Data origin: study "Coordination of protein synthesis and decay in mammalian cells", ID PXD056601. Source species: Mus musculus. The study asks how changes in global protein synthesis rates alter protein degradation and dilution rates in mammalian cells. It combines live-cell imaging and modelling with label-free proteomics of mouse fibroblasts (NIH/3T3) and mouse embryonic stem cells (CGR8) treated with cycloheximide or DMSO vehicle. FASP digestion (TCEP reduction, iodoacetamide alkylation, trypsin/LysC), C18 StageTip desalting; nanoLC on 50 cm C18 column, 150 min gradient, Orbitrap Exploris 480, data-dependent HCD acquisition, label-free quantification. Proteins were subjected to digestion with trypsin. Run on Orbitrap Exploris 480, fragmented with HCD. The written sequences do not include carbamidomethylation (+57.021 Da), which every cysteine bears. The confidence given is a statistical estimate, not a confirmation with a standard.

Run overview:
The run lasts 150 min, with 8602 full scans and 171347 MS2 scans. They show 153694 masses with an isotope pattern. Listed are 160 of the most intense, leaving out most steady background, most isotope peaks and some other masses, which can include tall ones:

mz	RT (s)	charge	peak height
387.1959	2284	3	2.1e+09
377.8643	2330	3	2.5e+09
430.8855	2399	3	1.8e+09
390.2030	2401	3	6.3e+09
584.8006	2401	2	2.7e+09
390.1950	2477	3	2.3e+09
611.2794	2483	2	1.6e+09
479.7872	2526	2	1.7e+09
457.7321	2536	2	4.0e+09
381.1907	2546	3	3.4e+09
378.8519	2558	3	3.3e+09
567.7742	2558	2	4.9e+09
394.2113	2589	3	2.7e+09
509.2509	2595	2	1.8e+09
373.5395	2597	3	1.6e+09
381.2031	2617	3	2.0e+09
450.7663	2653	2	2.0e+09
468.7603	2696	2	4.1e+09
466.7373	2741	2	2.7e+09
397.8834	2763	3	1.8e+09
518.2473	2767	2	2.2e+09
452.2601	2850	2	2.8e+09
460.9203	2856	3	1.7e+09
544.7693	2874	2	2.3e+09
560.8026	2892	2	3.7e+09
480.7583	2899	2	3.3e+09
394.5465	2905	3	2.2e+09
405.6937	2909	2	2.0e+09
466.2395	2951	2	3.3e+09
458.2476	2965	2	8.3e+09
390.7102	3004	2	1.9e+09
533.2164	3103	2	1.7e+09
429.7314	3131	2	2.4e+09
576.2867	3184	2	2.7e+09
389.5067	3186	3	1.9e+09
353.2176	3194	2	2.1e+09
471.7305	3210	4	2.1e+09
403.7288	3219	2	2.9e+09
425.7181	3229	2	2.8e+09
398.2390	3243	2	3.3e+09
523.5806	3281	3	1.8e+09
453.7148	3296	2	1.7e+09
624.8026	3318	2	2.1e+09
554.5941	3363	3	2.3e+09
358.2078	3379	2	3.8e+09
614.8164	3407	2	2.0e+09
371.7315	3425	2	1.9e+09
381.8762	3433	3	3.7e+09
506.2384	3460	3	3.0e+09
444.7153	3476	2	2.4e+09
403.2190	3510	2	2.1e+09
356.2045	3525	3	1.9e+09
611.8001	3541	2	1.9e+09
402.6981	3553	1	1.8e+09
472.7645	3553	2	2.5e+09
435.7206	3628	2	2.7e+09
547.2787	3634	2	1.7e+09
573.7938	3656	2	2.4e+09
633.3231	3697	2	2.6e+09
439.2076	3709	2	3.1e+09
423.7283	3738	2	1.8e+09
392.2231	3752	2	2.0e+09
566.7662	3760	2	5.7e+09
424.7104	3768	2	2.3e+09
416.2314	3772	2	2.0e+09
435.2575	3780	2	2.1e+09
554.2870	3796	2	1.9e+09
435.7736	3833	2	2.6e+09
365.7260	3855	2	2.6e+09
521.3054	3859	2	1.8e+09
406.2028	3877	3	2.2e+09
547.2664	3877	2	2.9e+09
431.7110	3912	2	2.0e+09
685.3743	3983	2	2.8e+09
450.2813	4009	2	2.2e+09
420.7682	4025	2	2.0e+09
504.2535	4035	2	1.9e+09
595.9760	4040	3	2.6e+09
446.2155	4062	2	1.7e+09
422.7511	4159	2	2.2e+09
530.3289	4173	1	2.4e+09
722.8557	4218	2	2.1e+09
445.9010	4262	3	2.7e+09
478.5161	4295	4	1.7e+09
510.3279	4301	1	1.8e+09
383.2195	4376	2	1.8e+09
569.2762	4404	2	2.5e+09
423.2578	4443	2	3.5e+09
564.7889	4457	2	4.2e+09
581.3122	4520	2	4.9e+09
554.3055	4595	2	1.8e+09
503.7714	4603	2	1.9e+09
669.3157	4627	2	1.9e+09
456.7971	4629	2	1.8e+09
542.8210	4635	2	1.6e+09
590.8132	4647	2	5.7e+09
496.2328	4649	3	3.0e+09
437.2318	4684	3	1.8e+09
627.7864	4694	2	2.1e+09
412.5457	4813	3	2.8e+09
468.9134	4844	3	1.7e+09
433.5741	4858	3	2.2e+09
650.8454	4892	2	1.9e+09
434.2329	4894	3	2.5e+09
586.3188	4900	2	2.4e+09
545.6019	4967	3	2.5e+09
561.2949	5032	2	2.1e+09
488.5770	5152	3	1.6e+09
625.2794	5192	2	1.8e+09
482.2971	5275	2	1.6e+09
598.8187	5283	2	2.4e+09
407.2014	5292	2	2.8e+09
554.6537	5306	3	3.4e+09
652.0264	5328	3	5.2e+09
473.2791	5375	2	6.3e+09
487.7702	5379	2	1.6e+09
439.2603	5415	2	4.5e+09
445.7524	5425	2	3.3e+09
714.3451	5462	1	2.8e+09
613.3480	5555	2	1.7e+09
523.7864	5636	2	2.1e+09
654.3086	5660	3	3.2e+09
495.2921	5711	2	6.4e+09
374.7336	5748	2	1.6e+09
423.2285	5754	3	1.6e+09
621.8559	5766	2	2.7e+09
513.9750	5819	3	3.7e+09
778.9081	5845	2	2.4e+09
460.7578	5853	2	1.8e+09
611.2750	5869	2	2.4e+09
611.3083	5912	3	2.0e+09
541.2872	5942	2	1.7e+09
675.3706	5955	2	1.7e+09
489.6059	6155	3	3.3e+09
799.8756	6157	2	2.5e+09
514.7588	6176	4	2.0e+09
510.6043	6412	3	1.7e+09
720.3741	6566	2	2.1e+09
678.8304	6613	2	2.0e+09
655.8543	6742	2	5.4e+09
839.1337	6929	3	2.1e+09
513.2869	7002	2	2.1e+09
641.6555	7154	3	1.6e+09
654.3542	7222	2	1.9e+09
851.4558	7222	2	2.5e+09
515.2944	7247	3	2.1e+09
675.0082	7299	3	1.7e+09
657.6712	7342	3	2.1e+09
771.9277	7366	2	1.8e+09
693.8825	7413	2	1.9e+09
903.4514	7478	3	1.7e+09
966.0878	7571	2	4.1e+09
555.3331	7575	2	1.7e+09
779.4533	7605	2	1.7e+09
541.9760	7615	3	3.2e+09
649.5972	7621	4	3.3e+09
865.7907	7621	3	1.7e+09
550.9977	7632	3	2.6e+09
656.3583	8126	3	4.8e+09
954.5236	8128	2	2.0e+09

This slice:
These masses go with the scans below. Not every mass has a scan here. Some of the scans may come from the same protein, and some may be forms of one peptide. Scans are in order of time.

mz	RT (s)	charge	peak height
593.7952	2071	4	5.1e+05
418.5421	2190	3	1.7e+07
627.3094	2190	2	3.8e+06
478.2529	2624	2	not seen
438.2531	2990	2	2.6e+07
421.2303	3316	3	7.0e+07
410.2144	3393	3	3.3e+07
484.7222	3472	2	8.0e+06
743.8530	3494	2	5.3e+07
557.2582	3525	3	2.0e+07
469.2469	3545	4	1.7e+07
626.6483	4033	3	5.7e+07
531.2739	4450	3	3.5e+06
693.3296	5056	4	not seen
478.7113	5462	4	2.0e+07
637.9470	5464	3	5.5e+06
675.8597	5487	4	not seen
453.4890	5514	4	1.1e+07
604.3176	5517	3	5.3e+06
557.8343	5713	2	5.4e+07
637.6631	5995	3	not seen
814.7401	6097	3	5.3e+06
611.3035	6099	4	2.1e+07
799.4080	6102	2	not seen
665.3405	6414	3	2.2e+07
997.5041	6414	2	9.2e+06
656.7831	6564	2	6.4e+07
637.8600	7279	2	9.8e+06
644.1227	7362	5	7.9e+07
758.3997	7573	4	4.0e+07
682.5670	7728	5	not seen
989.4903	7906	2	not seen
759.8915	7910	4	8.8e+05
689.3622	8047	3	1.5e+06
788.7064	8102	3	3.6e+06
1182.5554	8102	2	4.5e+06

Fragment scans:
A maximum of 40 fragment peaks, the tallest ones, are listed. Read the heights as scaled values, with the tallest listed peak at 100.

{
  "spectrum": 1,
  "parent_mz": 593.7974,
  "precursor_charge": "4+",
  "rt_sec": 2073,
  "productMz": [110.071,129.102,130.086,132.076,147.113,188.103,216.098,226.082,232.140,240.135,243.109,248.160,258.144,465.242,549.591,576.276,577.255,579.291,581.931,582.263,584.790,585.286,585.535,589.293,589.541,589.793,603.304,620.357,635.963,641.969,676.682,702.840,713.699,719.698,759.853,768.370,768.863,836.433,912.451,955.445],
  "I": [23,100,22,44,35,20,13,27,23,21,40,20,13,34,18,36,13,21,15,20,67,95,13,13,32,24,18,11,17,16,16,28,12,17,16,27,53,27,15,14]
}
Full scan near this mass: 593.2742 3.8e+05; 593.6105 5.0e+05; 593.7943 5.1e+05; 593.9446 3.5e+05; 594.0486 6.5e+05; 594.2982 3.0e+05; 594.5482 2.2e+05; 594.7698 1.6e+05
Candidates, best first: {"NTEKDKGEQGKPSHSETSLATK": 0.90}
Source protein: Nuclear speckle splicing regulatory protein 1 (Nsrp1, Q5NCR9)
Marked peaks: 129.102 y1-H2O, 768.863 b14^2, 147.113 y1, 589.541 prec-NH3^4, 836.433 y8, 589.793 prec-NH3^4 iso1, 110.071 Imm-H, 130.086 y1-NH3, 579.291 y11^2, 188.103 a2, 248.160 y2, 719.698 y20^3, 676.682 y19^3, 216.098 b2, 589.293 prec-H2O^4, 620.357 y6

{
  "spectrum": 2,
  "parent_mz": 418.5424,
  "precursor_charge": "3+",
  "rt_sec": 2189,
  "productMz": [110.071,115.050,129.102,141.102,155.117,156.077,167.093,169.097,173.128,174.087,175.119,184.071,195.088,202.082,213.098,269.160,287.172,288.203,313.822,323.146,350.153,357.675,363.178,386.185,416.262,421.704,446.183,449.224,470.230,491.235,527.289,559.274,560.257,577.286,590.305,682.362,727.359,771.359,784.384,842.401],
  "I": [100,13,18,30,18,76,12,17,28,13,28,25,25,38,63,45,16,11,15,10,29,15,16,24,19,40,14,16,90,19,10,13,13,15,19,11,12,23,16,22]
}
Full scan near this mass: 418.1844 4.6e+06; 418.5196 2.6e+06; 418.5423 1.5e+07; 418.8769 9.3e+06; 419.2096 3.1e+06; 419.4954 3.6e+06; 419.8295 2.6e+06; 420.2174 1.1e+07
Candidates, best first: {"GGSLPAGHQVHGH": 0.99}
Source protein: Basement membrane-specific heparan sulfate proteoglycan core protein (Hspg2, Q05793)
Marked peaks: 110.071 Imm-H, 470.230 y9^2, 156.077 y1, 213.098 y2, 421.704 y8^2, 202.082 b3, 141.102 PA-CO internal, 350.153 y3, 184.071 b3-H2O, 195.088 y2-H2O, 386.185 y7^2, 771.359 y7, 842.401 y8, 590.305 PAGHQV internal, 491.235 PAGHQ internal, 169.097 PA internal, 363.178 PAGH internal, 449.224 y4, 577.286 y5, 357.675 y6^2, 560.257 y5-NH3, 174.087 a3, 115.050 b2, 323.146 GHQ internal

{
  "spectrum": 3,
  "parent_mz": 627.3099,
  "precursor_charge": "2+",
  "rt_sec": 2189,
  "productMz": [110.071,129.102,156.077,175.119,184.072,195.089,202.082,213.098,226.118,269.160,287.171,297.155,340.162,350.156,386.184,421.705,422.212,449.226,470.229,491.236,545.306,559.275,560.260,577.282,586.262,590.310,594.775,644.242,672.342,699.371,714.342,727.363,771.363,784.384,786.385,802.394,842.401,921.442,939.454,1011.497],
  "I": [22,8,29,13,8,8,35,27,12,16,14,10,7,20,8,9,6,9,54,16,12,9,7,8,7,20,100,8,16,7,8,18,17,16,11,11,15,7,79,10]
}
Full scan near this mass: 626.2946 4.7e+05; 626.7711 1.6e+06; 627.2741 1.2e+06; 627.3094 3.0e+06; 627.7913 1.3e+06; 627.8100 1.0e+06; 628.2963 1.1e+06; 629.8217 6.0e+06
The same neutral mass as scan 2, in a different charge state and at about the same time. Recurring here: that scan's y3, y4, y5, y7, y7^2, y8, y8^2 and y9^2.
Candidates, best first: {"GGSLPAGHQVHGH": 0.99}
Source protein: Basement membrane-specific heparan sulfate proteoglycan core protein (Hspg2, Q05793)
Marked peaks: 939.454 y9, 470.229 y9^2, 202.082 b3, 156.077 y1, 213.098 y2, 110.071 Imm-H, 350.156 y3, 771.363 y7, 491.236 PAGHQ internal, 842.401 y8, 226.118 PAG internal, 297.155 b4-H2O, 449.226 y4, 421.705 y8^2, 577.282 y5, 184.072 b3-H2O, 714.342 y6, 195.089 y2-H2O, 386.184 y7^2, 560.260 y5-NH3, 422.212 GHQV internal

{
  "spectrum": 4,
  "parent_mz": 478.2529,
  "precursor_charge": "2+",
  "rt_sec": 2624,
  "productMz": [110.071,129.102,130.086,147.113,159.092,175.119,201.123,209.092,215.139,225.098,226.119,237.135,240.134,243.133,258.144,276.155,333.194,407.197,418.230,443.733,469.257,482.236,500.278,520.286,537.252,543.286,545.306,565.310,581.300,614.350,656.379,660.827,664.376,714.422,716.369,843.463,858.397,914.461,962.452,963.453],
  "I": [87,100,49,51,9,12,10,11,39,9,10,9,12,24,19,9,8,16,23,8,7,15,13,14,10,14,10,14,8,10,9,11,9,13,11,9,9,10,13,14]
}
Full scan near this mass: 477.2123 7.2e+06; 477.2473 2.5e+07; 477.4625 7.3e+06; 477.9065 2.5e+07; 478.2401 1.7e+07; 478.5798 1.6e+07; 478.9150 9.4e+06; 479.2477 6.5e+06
Candidates, best first: {"KDHELWK": 0.40}
Source protein: Leucine-rich repeat-containing protein 75B (Lrrc75b, Q7TPD7), if the peptide is right
Marked peaks: 129.102 y1-H2O, 110.071 Imm-H, 147.113 y1, 130.086 y1-NH3, 226.119 b2-H2O, 159.092 Imm-W, 333.194 y2, 469.257 prec-H2O^2

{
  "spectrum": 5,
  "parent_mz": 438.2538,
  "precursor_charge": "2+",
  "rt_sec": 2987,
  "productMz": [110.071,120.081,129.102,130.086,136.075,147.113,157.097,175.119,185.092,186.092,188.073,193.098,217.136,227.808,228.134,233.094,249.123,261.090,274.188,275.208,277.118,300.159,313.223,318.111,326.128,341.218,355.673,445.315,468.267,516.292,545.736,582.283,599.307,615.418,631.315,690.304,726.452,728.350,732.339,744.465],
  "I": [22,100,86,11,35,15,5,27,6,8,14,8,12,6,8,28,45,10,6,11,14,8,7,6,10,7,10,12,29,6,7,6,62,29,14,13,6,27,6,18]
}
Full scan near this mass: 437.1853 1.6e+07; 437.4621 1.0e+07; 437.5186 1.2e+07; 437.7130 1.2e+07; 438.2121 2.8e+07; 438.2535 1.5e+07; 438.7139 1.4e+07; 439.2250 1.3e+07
Candidates, best first: {"MEGIGLKK": 0.99}
Source protein: PRA1 family protein 3 (Arl6ip5, Q8R5J9)
Marked peaks: 129.102 y1-H2O, 615.418 y6, 233.094 a2, 744.465 y7, 147.113 y1, 445.315 y4, 130.086 y1-NH3, 275.208 y2, 261.090 b2, 318.111 b3, 726.452 y7-H2O

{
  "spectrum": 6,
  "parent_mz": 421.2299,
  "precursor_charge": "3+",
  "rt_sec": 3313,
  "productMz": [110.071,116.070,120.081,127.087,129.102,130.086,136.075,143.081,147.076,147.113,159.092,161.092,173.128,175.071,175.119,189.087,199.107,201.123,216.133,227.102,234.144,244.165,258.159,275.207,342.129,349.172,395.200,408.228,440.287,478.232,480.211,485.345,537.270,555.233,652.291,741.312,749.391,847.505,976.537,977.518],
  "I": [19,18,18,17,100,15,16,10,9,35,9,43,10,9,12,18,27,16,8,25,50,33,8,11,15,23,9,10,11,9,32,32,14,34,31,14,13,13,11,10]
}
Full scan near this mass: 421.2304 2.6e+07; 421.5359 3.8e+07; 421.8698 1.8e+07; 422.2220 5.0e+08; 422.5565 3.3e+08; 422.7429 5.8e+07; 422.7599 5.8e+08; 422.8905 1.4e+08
Candidates, best first: {"TSPEFSQPLKK": 0.99}
Source protein: Thioredoxin-related transmembrane protein 1 (Tmx1, Q8VBT0)
Marked peaks: 129.102 y1-H2O, 161.092 a2, 147.113 y1, 485.345 y4, 120.081 Imm-F, 189.087 b2, 130.086 y1-NH3, 847.505 y7, 275.207 y2, 976.537 y8

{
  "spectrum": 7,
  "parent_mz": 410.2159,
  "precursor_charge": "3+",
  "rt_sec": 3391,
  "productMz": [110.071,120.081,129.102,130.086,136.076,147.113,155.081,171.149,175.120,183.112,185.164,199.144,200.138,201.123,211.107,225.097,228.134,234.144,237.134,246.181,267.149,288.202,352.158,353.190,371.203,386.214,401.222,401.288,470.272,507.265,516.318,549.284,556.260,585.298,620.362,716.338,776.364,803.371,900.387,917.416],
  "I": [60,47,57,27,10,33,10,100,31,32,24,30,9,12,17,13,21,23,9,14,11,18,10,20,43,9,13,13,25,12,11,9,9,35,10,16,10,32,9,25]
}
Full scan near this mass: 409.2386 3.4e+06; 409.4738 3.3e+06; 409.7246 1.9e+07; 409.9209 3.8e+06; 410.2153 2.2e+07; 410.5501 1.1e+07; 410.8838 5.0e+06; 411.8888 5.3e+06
Candidates, best first: {"VVLNSMDVHSK": 0.99}
Source protein: Tyrosine-protein phosphatase non-receptor type substrate 1 (Ptpns1, Q2M4I8)
Marked peaks: 171.149 a2, 110.071 Imm-H, 129.102 y1-H2O, 371.203 y3, 585.298 y5, 147.113 y1, 803.371 y7, 199.144 b2, 130.086 y1-NH3, 917.416 y8, 470.272 y4, 234.144 y2, 228.134 LN internal, 353.190 y3-H2O, 716.338 y6, 225.097 HS internal, 200.138 LN-CO internal, 900.387 y8-NH3, 237.134 VH internal

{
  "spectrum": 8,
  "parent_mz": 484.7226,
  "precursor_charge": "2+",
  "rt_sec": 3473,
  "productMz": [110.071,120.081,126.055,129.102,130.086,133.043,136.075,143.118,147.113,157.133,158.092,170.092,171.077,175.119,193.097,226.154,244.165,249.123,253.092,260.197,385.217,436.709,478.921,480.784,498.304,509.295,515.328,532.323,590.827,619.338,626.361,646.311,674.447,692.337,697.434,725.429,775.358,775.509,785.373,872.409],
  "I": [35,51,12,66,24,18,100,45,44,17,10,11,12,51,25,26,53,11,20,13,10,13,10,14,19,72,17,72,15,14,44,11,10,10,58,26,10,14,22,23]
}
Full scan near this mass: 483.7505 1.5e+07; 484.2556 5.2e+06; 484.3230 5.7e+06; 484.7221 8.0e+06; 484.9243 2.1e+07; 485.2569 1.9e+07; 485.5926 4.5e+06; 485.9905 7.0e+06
Candidates, best first: {"CGCVTMLK": 0.90}
Source protein: Mediator of RNA polymerase II transcription subunit 16 (Med16, Q6PGF3)
Marked peaks: 129.102 y1-H2O, 147.113 y1, 130.086 y1-NH3, 133.043 a1, 260.197 y2

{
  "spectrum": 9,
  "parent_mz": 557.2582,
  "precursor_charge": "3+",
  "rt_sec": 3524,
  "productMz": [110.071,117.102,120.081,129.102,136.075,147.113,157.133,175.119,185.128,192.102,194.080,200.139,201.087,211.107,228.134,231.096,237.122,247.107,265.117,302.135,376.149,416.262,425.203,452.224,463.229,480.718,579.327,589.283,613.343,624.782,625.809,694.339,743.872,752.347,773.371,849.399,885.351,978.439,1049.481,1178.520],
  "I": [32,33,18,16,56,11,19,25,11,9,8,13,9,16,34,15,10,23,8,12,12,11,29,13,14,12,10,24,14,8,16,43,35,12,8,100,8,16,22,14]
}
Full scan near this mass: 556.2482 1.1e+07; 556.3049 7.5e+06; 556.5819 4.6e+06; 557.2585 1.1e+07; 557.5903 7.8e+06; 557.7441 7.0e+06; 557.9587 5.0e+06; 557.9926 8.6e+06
Candidates, best first: {"VQYTEAEPYHNYR": 0.99}
Source protein: Zinc finger CCCH domain-containing protein 18 (Zc3h18, Q0P678)
Marked peaks: 849.399 y6, 136.075 Imm-Y, 228.134 b2, 110.071 Imm-H, 425.203 y6^2, 175.119 y1, 589.283 y4, 247.107 YT-H2O internal, 1049.481 y8, 978.439 y7, 211.107 b2-NH3, 231.096 TE internal, 1178.520 y9, 452.224 y3, 200.139 a2, 752.347 y5, 302.135 TEA internal, 480.718 y7-H2O^2, 237.122 YT-CO internal, 201.087 EA internal, 265.117 YT internal

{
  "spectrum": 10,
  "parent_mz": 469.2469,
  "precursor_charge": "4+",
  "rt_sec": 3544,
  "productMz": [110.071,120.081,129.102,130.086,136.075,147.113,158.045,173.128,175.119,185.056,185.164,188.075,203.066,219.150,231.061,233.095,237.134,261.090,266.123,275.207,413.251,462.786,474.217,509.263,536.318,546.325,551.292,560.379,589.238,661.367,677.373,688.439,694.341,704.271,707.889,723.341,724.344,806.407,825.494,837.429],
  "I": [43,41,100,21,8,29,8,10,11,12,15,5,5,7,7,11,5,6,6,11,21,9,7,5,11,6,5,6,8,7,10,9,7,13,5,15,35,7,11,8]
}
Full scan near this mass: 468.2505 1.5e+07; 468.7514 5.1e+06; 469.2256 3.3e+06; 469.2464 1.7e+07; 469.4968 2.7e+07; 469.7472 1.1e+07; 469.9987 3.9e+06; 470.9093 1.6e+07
Candidates, best first: {"N[+0.9840]DTKEDVFVHQTAIKK": 0.98}
Source protein: Y-box-binding protein 3 (Ybx3, Q9JKB3) (or a close relative)
Marked peaks: 129.102 y1-H2O, 110.071 Imm-H, 120.081 Imm-F, 147.113 y1, 413.251 y7^2, 130.086 y1-NH3, 704.271 b6, 275.207 y2, 536.318 y9^2, 825.494 y7, 688.439 y6, 462.786 y8^2, 589.238 b5, 474.217 DTKE internal, 231.061 b2, 560.379 y5, 266.123 HQ internal, 237.134 VH internal, 707.889 y12^2, 203.066 a2

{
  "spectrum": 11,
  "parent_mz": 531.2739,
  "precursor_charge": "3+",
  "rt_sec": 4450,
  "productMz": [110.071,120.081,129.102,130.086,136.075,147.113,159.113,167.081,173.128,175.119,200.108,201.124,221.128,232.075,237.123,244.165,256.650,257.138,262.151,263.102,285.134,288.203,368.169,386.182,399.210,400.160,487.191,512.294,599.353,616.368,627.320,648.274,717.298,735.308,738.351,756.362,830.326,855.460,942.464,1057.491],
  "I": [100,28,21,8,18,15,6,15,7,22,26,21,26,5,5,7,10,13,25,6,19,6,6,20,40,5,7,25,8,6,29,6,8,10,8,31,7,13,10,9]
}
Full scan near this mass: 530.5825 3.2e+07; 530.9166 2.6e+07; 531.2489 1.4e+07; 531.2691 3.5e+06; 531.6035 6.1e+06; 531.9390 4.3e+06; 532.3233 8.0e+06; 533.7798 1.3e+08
Candidates, best first: {"ACQLTYPLHTYPK": 0.90}
Source protein: Transmembrane protein 59 (Tmem59, Q9QY73)
Marked peaks: 110.071 Imm-H, 627.320 y5-H2O, 129.102 y1-H2O, 136.075 Imm-Y, 147.113 y1, 855.460 y7, 130.086 y1-NH3, 244.165 y2, 232.075 b2
Probable co-eluting peptide: TFHFDSVEDIHSR/3 at m/z 530.58, with 175.119 y1, 262.151 y2, 386.182 b3, 399.210 y3, 512.294 y4, 648.274 b5, 735.308 b6, 756.362 y6, 942.464 y8, 1057.491 y9

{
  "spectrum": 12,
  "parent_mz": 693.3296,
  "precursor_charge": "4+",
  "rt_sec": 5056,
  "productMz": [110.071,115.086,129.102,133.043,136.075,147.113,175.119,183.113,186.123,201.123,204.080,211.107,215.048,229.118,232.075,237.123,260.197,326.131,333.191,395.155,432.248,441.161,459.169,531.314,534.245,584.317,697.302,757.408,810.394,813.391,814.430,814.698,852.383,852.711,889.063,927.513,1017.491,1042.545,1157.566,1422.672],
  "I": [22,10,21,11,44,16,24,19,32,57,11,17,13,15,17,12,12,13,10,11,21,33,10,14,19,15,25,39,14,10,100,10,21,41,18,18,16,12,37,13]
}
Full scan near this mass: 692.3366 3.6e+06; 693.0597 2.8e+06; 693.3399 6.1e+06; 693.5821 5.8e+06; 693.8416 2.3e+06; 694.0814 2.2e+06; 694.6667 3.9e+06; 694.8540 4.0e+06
Candidates, best first: {"ACQLTYPLHTYPKEEELYACQR": 0.90}
Source protein: Transmembrane protein 59 (Tmem59, Q9QY73)
Marked peaks: 136.075 Imm-Y, 697.302 y5, 175.119 y1, 110.071 Imm-H, 534.245 y4, 232.075 b2, 1017.491 y16^2, 810.394 y6, 1422.672 y11, 204.080 a2, 133.043 Imm-C(cam)

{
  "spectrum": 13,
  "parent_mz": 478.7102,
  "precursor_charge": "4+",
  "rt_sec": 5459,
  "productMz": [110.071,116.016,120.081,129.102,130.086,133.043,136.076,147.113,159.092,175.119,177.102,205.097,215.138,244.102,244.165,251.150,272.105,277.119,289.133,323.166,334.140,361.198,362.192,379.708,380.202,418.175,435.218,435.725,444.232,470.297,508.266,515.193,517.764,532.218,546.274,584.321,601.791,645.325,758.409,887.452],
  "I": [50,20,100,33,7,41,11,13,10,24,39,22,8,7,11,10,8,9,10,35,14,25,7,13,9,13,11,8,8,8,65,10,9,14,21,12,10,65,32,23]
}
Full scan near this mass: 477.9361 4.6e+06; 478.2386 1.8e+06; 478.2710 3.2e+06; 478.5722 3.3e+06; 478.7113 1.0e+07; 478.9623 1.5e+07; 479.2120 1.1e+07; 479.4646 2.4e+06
Candidates, best first: {"CKENCEGFELHFWR": 0.99}
Source protein: Testin (Tes, Q921W7)
Marked peaks: 120.081 Imm-F, 645.325 y4, 508.266 y3, 110.071 Imm-H, 133.043 a1, 177.102 GF-CO internal, 323.166 y4^2, 758.409 y5, 361.198 y2, 175.119 y1, 887.452 y6, 205.097 GF internal, 546.274 y8^2, 532.218 b4, 334.140 EGF internal, 418.175 b3, 379.708 y5^2, 601.791 y9-H2O^2, 251.150 LH internal, 515.193 b4-NH3, 289.133 b2, 159.092 Imm-W, 517.764 y7^2, 277.119 FE internal, 272.105 b2-NH3, 444.232 y6^2

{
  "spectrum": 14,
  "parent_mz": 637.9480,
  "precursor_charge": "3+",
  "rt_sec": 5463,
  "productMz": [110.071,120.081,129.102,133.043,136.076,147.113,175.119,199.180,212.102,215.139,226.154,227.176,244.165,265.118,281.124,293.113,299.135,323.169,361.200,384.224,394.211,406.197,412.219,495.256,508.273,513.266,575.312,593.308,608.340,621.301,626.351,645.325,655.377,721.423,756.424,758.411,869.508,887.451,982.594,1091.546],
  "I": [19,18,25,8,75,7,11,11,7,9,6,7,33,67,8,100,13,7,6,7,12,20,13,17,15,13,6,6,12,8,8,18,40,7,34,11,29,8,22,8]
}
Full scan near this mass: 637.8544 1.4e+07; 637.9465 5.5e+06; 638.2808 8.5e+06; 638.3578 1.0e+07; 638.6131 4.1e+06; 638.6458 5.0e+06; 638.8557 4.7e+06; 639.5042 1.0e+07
The same neutral mass as scan 13, in a different charge state and at about the same time. Shared peaks include scan 13's y1, y2, y3, y4, y4^2, y5 and y6.
Candidates, best first: {"CKENCEGFELHFWR": 0.99}
Source protein: Testin (Tes, Q921W7)
Marked peaks: 110.071 Imm-H, 120.081 Imm-F, 645.325 y4, 508.273 y3, 758.411 y5, 175.119 y1, 133.043 a1, 887.451 y6, 1091.546 y8, 323.169 y4^2, 361.200 y2

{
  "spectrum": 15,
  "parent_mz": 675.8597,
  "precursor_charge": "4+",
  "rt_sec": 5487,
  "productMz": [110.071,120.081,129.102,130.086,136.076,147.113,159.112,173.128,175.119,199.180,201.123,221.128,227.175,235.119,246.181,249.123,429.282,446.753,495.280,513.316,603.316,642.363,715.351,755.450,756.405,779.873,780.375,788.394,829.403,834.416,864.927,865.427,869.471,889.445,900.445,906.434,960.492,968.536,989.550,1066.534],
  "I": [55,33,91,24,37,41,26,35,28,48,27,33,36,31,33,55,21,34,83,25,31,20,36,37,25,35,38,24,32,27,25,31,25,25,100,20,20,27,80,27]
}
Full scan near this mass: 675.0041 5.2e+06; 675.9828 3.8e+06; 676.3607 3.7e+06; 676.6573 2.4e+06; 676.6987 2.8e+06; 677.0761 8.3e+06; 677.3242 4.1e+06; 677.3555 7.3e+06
Candidates, best first: unassigned

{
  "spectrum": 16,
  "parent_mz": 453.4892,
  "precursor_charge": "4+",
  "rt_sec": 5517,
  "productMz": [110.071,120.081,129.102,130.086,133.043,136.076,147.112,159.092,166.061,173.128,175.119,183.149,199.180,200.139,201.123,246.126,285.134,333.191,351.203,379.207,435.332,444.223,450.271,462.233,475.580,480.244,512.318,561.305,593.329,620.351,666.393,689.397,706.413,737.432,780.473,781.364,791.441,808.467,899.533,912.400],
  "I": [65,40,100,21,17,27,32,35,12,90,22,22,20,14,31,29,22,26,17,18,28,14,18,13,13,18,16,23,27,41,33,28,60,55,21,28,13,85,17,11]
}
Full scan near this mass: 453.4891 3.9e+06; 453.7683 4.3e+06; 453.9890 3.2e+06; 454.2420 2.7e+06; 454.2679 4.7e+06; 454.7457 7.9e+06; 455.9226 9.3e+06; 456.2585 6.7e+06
Candidates, best first: {"CLIHEGAMPIKVEWK": 0.99}
Source protein: Basement membrane-specific heparan sulfate proteoglycan core protein (Hspg2, Q05793)
Marked peaks: 129.102 y1-H2O, 110.071 Imm-H, 159.092 Imm-W, 147.112 y1, 246.126 a2, 781.364 b7, 689.397 y5, 333.191 y2, 561.305 y4, 130.086 y1-NH3, 450.271 y7^2, 133.043 a1, 899.533 y7, 444.223 y3-H2O, 462.233 y3, 475.580 y12^3, 912.400 b8

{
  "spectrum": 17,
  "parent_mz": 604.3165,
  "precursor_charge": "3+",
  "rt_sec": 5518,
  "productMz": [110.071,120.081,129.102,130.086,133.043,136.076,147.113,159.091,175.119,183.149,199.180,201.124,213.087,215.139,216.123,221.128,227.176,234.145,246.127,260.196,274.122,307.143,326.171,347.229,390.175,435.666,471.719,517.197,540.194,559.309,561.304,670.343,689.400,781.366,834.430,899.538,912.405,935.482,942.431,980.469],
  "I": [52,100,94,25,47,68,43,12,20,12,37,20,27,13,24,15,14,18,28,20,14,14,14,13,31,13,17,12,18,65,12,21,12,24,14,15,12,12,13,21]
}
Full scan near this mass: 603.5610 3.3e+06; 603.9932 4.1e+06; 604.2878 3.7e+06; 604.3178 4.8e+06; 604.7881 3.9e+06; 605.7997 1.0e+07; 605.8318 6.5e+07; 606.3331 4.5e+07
Same neutral mass as scan 16, at another charge and at about the same time. Recurring here: scan 16's b7, b8, y1, y4, y5 and y7.
Candidates, best first: {"CLIHEGAMPIKVEWK": 0.90}
Source protein: Basement membrane-specific heparan sulfate proteoglycan core protein (Hspg2, Q05793)
Marked peaks: 129.102 y1-H2O, 110.071 Imm-H, 133.043 a1, 147.113 y1, 246.127 a2, 130.086 y1-NH3, 781.366 b7, 899.538 y7, 274.122 b2, 912.405 b8, 159.091 Imm-W, 561.304 y4, 689.400 y5

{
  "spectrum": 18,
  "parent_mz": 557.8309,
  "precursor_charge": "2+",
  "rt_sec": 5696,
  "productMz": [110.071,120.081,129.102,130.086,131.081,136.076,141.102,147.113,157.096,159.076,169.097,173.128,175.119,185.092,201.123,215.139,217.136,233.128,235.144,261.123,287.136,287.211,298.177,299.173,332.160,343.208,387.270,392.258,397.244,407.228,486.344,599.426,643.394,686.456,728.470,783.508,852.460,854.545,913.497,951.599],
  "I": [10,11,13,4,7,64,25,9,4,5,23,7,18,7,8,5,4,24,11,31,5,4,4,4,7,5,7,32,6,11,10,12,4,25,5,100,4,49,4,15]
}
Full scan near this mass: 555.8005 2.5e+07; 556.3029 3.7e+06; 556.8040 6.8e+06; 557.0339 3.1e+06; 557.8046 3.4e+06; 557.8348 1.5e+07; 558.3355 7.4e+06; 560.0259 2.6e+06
Candidates, best first: {"YPAPSLVIVR": 0.90}
Source protein: Transmembrane protein 59 (Tmem59, Q9QY73)
Marked peaks: 783.508 y7, 136.076 Imm-Y, 854.545 y8, 392.258 y7^2, 261.123 b2, 141.102 PA-CO internal, 686.456 y6, 233.128 a2, 169.097 PA internal, 175.119 y1, 951.599 y9, 599.426 y5, 486.344 y4, 201.123 SL internal, 173.128 SL-CO internal, 332.160 b3, 387.270 y3, 185.092 PS internal, 397.244 PSLV internal, 298.177 PSL internal, 157.096 PS-CO internal

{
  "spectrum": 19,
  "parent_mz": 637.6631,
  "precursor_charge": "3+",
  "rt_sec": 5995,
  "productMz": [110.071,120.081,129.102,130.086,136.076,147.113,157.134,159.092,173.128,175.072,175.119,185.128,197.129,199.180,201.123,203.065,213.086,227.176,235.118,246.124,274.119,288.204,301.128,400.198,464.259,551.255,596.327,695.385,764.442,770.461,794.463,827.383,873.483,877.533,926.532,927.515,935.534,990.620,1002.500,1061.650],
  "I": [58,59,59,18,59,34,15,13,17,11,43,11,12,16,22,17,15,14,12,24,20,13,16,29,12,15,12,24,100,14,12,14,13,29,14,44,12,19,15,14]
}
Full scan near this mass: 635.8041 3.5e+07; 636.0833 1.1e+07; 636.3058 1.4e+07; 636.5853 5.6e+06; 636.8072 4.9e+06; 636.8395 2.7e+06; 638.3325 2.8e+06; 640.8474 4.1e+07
Candidates, best first: {"DSLGSDSSTAIIPHELIR": 0.90}
Source protein: Suppressor of fused homolog (Sufu, Q9Z0P7)
Marked peaks: 764.442 y6, 110.071 Imm-H, 175.119 y1, 877.533 y7, 990.620 y8, 203.065 b2, 1061.650 y9, 288.204 y2, 175.072 a2

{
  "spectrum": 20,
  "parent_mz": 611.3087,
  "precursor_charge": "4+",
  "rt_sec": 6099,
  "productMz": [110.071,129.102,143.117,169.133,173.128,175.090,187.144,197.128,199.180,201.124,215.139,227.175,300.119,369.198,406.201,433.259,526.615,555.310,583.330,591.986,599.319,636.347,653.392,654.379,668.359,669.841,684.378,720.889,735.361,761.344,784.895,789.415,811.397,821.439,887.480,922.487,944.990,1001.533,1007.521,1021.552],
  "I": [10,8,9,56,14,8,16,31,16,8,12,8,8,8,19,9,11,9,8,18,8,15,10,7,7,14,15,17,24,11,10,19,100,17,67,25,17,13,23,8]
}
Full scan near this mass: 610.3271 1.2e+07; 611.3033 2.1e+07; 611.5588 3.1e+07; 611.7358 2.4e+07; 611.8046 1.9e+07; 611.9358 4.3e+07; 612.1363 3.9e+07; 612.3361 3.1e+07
Candidates, best first: {"MASVGLSDIVMDTTVTHTTIHGR": 0.90}
Source protein: Basement membrane-specific heparan sulfate proteoglycan core protein (Hspg2, Q05793)
Marked peaks: 922.487 y8, 735.361 y13^2, 821.439 y7, 684.378 y6, 669.841 y12^2, 761.344 b8, 784.895 y14^2, 110.071 Imm-H, 369.198 y3, 175.090 a2, 583.330 y5, 1021.552 y9

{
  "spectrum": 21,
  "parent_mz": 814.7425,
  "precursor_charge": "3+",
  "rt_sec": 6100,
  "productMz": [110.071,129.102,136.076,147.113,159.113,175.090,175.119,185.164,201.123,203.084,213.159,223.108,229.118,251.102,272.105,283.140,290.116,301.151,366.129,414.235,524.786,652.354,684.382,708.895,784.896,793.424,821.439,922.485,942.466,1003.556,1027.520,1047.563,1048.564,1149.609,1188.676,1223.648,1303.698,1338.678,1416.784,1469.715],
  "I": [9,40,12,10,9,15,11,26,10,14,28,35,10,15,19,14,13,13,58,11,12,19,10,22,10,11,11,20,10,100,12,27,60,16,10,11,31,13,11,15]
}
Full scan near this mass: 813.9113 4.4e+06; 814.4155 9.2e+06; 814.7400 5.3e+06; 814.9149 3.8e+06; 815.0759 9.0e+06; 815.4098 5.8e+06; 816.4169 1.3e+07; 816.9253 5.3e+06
Same neutral mass as scan 20, in a different charge state and at about the same time. The peaks in common include that scan's y6, y7, y8 and y14^2.
Candidates, best first: {"MASVGLSDIVMDTTVTHTTIHGR": 0.99}
Source protein: Basement membrane-specific heparan sulfate proteoglycan core protein (Hspg2, Q05793)
Marked peaks: 922.485 y8, 272.105 b3-H2O, 175.090 a2, 1469.715 y13, 203.084 b2, 1338.678 y12, 290.116 b3, 1027.520 y19^2, 1223.648 y11, 175.119 y1, 821.439 y7, 942.466 y17^2, 784.896 y14^2, 684.382 y6, 110.071 Imm-H

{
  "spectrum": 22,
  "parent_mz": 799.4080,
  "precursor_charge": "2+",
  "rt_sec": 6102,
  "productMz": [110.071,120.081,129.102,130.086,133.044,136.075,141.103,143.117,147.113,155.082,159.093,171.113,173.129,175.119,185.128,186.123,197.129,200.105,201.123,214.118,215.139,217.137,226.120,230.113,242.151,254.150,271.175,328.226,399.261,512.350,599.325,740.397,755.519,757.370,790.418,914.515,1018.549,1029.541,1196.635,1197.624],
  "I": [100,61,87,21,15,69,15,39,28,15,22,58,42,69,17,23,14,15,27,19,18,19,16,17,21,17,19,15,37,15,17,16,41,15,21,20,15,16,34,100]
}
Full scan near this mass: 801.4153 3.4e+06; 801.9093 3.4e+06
Candidates, best first: no reliable match

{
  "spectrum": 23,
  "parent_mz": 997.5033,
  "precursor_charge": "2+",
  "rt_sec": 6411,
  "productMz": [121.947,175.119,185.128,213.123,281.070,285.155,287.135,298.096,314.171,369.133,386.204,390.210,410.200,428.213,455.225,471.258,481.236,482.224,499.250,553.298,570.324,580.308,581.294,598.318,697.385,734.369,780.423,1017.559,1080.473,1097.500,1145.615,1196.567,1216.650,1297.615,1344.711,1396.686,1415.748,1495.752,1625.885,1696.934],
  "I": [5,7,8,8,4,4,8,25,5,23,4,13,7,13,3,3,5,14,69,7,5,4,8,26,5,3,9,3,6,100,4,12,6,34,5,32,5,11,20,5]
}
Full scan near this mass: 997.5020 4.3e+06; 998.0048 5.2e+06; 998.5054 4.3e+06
Candidates, best first: {"CHAPLAQAQALVTSELER": 0.90}
Source protein: Protein FAM136A (Fam136a, Q9CR98)
Marked peaks: 298.096 b2, 369.133 b3, 1625.885 y15, 287.135 y2-NH3, 581.294 b11^2, 175.119 y1, 1216.650 y11, 1344.711 y12, 1696.934 y16, 1415.748 y13, 1145.615 y10, 734.369 y6, 1017.559 y9

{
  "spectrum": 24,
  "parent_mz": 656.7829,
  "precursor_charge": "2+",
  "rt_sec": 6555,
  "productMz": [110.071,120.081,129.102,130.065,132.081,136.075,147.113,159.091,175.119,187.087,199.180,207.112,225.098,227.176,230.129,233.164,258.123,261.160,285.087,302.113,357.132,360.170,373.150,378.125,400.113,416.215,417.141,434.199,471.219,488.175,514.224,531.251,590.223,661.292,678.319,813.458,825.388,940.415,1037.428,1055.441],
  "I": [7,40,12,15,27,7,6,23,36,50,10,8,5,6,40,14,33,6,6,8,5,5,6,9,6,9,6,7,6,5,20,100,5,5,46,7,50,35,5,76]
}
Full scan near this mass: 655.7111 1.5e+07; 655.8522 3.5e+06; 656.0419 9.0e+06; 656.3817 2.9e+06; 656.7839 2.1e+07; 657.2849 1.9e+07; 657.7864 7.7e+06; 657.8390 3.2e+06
Candidates, best first: {"AWDDFFPGSDR": 0.99}
Source protein: PRA1 family protein 3 (Arl6ip5, Q8R5J9)
Marked peaks: 531.251 y5, 1055.441 y9, 825.388 y7, 678.319 y6, 230.129 a2, 120.081 Imm-F, 175.119 y1, 940.415 y8, 258.123 b2, 159.091 Imm-W, 514.224 y5-NH3, 302.113 WD internal, 434.199 y4, 373.150 b3, 417.141 WDD internal, 488.175 b4, 1037.428 y9-H2O, 661.292 y6-NH3

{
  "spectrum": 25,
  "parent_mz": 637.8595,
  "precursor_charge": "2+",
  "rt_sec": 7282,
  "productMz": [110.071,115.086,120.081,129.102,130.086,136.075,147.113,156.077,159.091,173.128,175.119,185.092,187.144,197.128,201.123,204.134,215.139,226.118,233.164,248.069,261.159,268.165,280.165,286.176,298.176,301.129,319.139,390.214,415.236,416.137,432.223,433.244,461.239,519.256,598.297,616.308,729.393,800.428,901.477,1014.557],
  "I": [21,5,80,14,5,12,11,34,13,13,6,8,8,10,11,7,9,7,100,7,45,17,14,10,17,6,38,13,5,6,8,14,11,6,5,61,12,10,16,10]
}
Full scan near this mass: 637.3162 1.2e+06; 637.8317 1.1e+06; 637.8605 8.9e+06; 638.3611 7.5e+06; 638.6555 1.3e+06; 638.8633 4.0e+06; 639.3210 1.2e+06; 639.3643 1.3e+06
Candidates, best first: {"FIITALPSIYH": 0.99}
Source protein: Thioredoxin-related transmembrane protein 1 (Tmx1, Q8VBT0)
Marked peaks: 233.164 a2, 120.081 Imm-F, 616.308 y5, 261.159 b2, 319.139 y2, 156.077 y1, 110.071 Imm-H, 268.165 ITA-H2O internal, 298.176 LPS internal, 901.477 y8, 280.165 LPS-H2O internal, 173.128 SI-CO internal, 136.075 Imm-Y, 729.393 y6, 201.123 SI internal, 461.239 PSIY internal, 286.176 ITA internal, 1014.557 y9, 197.128 IT-H2O internal, 800.428 y7, 215.139 IT internal, 185.092 PS internal, 187.144 IT-CO internal, 432.223 y3, 301.129 y2-H2O, 519.256 y4, 598.297 y5-H2O

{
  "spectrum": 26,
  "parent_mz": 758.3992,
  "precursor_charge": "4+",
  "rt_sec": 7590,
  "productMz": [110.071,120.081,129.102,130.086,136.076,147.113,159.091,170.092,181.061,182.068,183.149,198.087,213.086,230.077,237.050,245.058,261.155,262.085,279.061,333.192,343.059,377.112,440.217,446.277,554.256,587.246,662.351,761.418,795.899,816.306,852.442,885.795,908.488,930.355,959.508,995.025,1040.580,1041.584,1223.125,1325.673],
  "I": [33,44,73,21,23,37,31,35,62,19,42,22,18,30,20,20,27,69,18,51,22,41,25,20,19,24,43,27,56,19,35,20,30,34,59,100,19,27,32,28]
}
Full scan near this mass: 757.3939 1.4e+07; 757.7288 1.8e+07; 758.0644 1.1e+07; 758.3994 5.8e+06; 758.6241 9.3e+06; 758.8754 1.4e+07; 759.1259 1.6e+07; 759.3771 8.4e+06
Candidates, best first: {"M[+15.9949]EGIGLKKTPM[+15.9949]GIILDALEQQEDNINK": 0.60}
Source protein: PRA1 family protein 3 (Arl6ip5, Q8R5J9), if the peptide is right
Marked peaks: 129.102 y1-H2O, 147.113 y1, 261.155 y2, 440.217 b5-CH4SO, 130.086 y1-NH3, 213.086 b2-CH4SO
Probable co-eluting peptide: NM[+15.9949]DPLNDNIATLLHQSSDKFVSELWK/4 at m/z 758.62, with 262.085 b2, 333.192 y2, 377.112 b3, 446.277 y3, 587.246 b5, 662.351 y5, 761.418 y6, 908.488 y7, 1325.673 y11

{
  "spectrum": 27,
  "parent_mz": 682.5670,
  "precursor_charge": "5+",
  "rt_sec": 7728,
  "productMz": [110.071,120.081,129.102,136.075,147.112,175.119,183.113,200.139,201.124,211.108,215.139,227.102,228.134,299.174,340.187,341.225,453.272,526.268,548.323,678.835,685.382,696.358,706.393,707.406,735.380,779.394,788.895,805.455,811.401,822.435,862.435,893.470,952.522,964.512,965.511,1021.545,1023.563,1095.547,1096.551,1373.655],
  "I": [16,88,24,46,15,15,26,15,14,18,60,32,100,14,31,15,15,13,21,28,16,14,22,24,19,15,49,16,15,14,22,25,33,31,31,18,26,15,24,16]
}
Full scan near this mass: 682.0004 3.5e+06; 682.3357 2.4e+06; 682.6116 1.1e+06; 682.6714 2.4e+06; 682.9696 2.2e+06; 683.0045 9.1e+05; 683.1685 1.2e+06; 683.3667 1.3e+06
Candidates, best first: {"GQHFLLDPLLPELLVFPAQTDLHEHPLYR": 0.90}
Source protein: 28S rRNA (cytosine-C(5))-methyltransferase (Nsun5, Q8K4F6)
Marked peaks: 120.081 Imm-F, 788.895 y13^2, 136.075 Imm-Y, 340.187 b6-NH3^2, 862.435 y14^2, 548.323 y4, 1021.545 b9, 685.382 y5, 110.071 Imm-H, 453.272 LLPE internal, 811.401 b7, 175.119 y1, 526.268 y13^3
Probable co-eluting peptide: LNMEAINYMAADGDFKIK/3 at m/z 682.00, with 147.112 y1, 228.134 b2, 707.406 y6, 822.435 y7, 893.470 y8, 964.512 y9, 1095.547 y10

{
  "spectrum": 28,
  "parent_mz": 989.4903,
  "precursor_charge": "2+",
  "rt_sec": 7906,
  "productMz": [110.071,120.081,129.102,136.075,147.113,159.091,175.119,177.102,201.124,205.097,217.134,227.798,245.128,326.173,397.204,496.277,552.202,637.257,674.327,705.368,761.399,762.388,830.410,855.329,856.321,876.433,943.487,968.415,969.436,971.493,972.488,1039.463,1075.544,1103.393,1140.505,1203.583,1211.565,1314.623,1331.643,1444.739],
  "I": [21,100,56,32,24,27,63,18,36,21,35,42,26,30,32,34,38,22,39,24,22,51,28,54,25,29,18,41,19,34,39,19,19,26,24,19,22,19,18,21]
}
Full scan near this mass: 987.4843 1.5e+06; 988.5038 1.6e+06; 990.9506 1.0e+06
Candidates, best first: {"GFLSELQEMLGVHFENK": 0.99}
Source protein: NIF3-like protein 1 (Nif3l1, Q9EQ80)
Marked peaks: 120.081 Imm-F, 129.102 y1-H2O, 674.327 y5, 830.410 y7, 147.113 y1, 1444.739 y12, 205.097 b2, 110.071 Imm-H, 1203.583 y10, 1314.623 y11-NH3, 177.102 a2, 1331.643 y11

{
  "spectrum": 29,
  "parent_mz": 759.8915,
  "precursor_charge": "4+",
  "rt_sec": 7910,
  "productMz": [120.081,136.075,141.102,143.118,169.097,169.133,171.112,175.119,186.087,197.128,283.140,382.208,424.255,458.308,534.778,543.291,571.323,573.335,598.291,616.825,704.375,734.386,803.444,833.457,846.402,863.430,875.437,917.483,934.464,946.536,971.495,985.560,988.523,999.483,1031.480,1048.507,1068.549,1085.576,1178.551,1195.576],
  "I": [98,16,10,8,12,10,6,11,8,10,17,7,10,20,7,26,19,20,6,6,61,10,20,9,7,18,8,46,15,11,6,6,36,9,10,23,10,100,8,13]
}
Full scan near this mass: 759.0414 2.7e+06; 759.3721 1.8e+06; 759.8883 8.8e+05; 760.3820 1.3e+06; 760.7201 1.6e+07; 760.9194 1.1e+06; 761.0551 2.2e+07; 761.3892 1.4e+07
Candidates, best first: none found

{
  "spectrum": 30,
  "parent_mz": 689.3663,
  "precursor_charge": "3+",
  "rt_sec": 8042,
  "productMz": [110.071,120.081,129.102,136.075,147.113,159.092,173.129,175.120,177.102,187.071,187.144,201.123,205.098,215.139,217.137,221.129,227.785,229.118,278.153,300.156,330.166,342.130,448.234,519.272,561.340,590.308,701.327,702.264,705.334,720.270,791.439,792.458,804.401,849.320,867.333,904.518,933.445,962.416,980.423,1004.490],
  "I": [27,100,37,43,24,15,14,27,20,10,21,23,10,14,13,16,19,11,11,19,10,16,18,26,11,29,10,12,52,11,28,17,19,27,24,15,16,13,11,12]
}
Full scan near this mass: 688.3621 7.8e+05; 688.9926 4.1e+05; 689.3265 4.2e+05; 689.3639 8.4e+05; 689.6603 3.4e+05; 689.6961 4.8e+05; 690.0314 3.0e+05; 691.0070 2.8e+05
Candidates, best first: {"ITDIEEVSQFLTEGIIMK": 0.90}
Source protein: Hepatocyte growth factor receptor (Met, P16056)
Marked peaks: 120.081 Imm-F, 129.102 y1-H2O, 791.439 y7, 147.113 y1, 187.144 a2, 300.156 EGI internal, 904.518 y8, 215.139 b2, 561.340 y5, 278.153 y2, 330.166 b3

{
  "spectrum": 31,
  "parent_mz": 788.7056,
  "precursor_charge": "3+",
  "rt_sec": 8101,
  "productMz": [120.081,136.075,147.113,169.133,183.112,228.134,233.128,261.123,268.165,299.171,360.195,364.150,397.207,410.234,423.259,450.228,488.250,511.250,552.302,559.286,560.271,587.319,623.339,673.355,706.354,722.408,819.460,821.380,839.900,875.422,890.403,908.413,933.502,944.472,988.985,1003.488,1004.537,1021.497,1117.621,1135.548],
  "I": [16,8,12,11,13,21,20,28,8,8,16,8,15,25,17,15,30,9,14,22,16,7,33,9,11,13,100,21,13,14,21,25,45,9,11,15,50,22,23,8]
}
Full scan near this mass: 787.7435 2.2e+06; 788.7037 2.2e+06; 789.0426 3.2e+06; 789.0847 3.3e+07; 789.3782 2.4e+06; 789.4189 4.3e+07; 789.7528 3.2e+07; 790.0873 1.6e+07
Candidates, best first: {"[+42.0106]-MDVNLAPLRAWDDFFPGSDR": 0.60}
Source protein: PRA1 family protein 3 (Arl6ip5, Q8R5J9), if the peptide is right
Marked peaks: 908.413 b15-H2O^2, 120.081 Imm-F, 875.422 y15^2, 839.900 y14^2, 988.985 y17^2
Probable co-eluting peptide: GAVPYVQAFDSLLANPVAEYLK/3 at m/z 789.08, with 147.113 y1, 228.134 b3, 423.259 y3, 488.250 b5, 552.302 y4, 587.319 b6, 623.339 y5, 722.408 y6, 819.460 y7, 933.502 y8, 1004.537 y9, 1117.621 y10, 1135.548 b11

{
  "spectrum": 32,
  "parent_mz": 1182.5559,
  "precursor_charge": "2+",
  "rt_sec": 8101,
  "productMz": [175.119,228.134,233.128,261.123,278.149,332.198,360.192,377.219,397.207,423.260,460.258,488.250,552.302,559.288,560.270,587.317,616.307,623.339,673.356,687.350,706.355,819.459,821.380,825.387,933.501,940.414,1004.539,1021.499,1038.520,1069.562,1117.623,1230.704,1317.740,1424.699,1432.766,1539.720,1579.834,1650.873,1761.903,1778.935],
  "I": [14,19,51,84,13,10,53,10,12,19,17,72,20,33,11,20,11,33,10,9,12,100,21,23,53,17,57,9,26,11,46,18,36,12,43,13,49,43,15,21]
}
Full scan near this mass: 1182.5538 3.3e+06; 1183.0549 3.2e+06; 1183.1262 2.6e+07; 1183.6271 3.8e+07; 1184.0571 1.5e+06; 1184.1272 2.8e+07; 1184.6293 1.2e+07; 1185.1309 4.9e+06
Against scan 24, this peptide measures about 1051.55 Da heavier. Recurring here: scan 24's y1, y7 and y8. Moved by the same mass: that scan's b3 to 1424.699 (b12 here), b4 to 1539.720 (b13 here).
Candidates, best first: {"[+42.0106]-MDVNLAPLRAWDDFFPGSDR": 0.60}
Source protein: PRA1 family protein 3 (Arl6ip5, Q8R5J9), if the peptide is right
Marked peaks: 1038.520 y18^2, 825.387 y7, 940.414 y8, 175.119 y1, 1539.720 b13, 1424.699 b12
Probable co-eluting peptide: GAVPYVQAFDSLLANPVAEYLK/2 at m/z 1183.12, with 228.134 b3, 423.260 y3, 488.250 b5, 552.302 y4, 587.317 b6, 623.339 y5, 819.459 y7, 933.501 y8, 1004.539 y9, 1117.623 y10, 1230.704 y11, 1317.740 y12, 1432.766 y13, 1579.834 y14, 1650.873 y15, 1778.935 y16

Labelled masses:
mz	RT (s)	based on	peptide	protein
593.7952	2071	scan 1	NTEKDKGEQGKPSHSETSLATK	Nsrp1
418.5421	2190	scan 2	GGSLPAGHQVHGH	Hspg2
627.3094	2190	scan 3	GGSLPAGHQVHGH	Hspg2
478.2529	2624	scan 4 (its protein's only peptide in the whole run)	KDHELWK (only a guess)	Lrrc75b, if the peptide is right (rests on one peptide)
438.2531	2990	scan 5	MEGIGLKK	Arl6ip5
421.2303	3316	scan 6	TSPEFSQPLKK	Tmx1
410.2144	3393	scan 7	VVLNSMDVHSK	Ptpns1
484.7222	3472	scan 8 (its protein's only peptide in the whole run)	CGCVTMLK	Med16 (rests on one peptide)
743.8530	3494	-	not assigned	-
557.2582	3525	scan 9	VQYTEAEPYHNYR	Zc3h18
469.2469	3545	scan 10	N[+0.9840]DTKEDVFVHQTAIKK	Ybx3 (or a close relative)
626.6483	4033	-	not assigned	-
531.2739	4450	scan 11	ACQLTYPLHTYPK	Tmem59
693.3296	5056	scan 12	ACQLTYPLHTYPKEEELYACQR	Tmem59
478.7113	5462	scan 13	CKENCEGFELHFWR	Tes
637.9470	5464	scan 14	CKENCEGFELHFWR	Tes
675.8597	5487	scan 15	not assigned	-
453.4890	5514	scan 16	CLIHEGAMPIKVEWK	Hspg2
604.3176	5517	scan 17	CLIHEGAMPIKVEWK	Hspg2
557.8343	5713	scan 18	YPAPSLVIVR	Tmem59
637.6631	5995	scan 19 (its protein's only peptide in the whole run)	DSLGSDSSTAIIPHELIR	Sufu (rests on one peptide)
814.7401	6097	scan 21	MASVGLSDIVMDTTVTHTTIHGR	Hspg2
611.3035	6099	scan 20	MASVGLSDIVMDTTVTHTTIHGR	Hspg2
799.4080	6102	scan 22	not assigned	-
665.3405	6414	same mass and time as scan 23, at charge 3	CHAPLAQAQALVTSELER	Fam136a
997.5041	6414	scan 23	CHAPLAQAQALVTSELER	Fam136a
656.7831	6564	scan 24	AWDDFFPGSDR	Arl6ip5
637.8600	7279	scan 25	FIITALPSIYH	Tmx1
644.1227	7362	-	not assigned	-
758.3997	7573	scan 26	M[+15.9949]EGIGLKKTPM[+15.9949]GIILDALEQQEDNINK (uncertain)	Arl6ip5, if the peptide is right
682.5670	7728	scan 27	GQHFLLDPLLPELLVFPAQTDLHEHPLYR	Nsun5
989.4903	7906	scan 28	GFLSELQEMLGVHFENK	Nif3l1
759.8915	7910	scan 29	not assigned	-
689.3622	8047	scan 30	ITDIEEVSQFLTEGIIMK	Met
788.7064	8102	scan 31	[+42.0106]-MDVNLAPLRAWDDFFPGSDR (uncertain)	Arl6ip5, if the peptide is right
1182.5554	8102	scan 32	[+42.0106]-MDVNLAPLRAWDDFFPGSDR (uncertain)	Arl6ip5, if the peptide is right

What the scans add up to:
- Scans 2, 3, 16, 17, 20 and 21: 3 peptides of Basement membrane-specific heparan sulfate proteoglycan core protein (Hspg2, Q05793). These scans cover residues 702-724, 2186-2198 and 2365-2379 of its 3707 residues.
- Scans 5 and 24: 2 peptides of PRA1 family protein 3 (Arl6ip5, Q8R5J9). These scans cover residues 10-20 and 152-159 of its 188 residues. Scans 26, 31 and 32 may belong here too.
- Scans 6 and 25: 2 peptides of Thioredoxin-related transmembrane protein 1 (Tmx1, Q8VBT0). These scans cover residues 95-105 and 222-232 of its 278 residues.
- Scans 11, 12 and 18: 3 peptides of Transmembrane protein 59 (Tmem59, Q9QY73). These scans cover residues 51-72 and 291-300 of its 323 residues.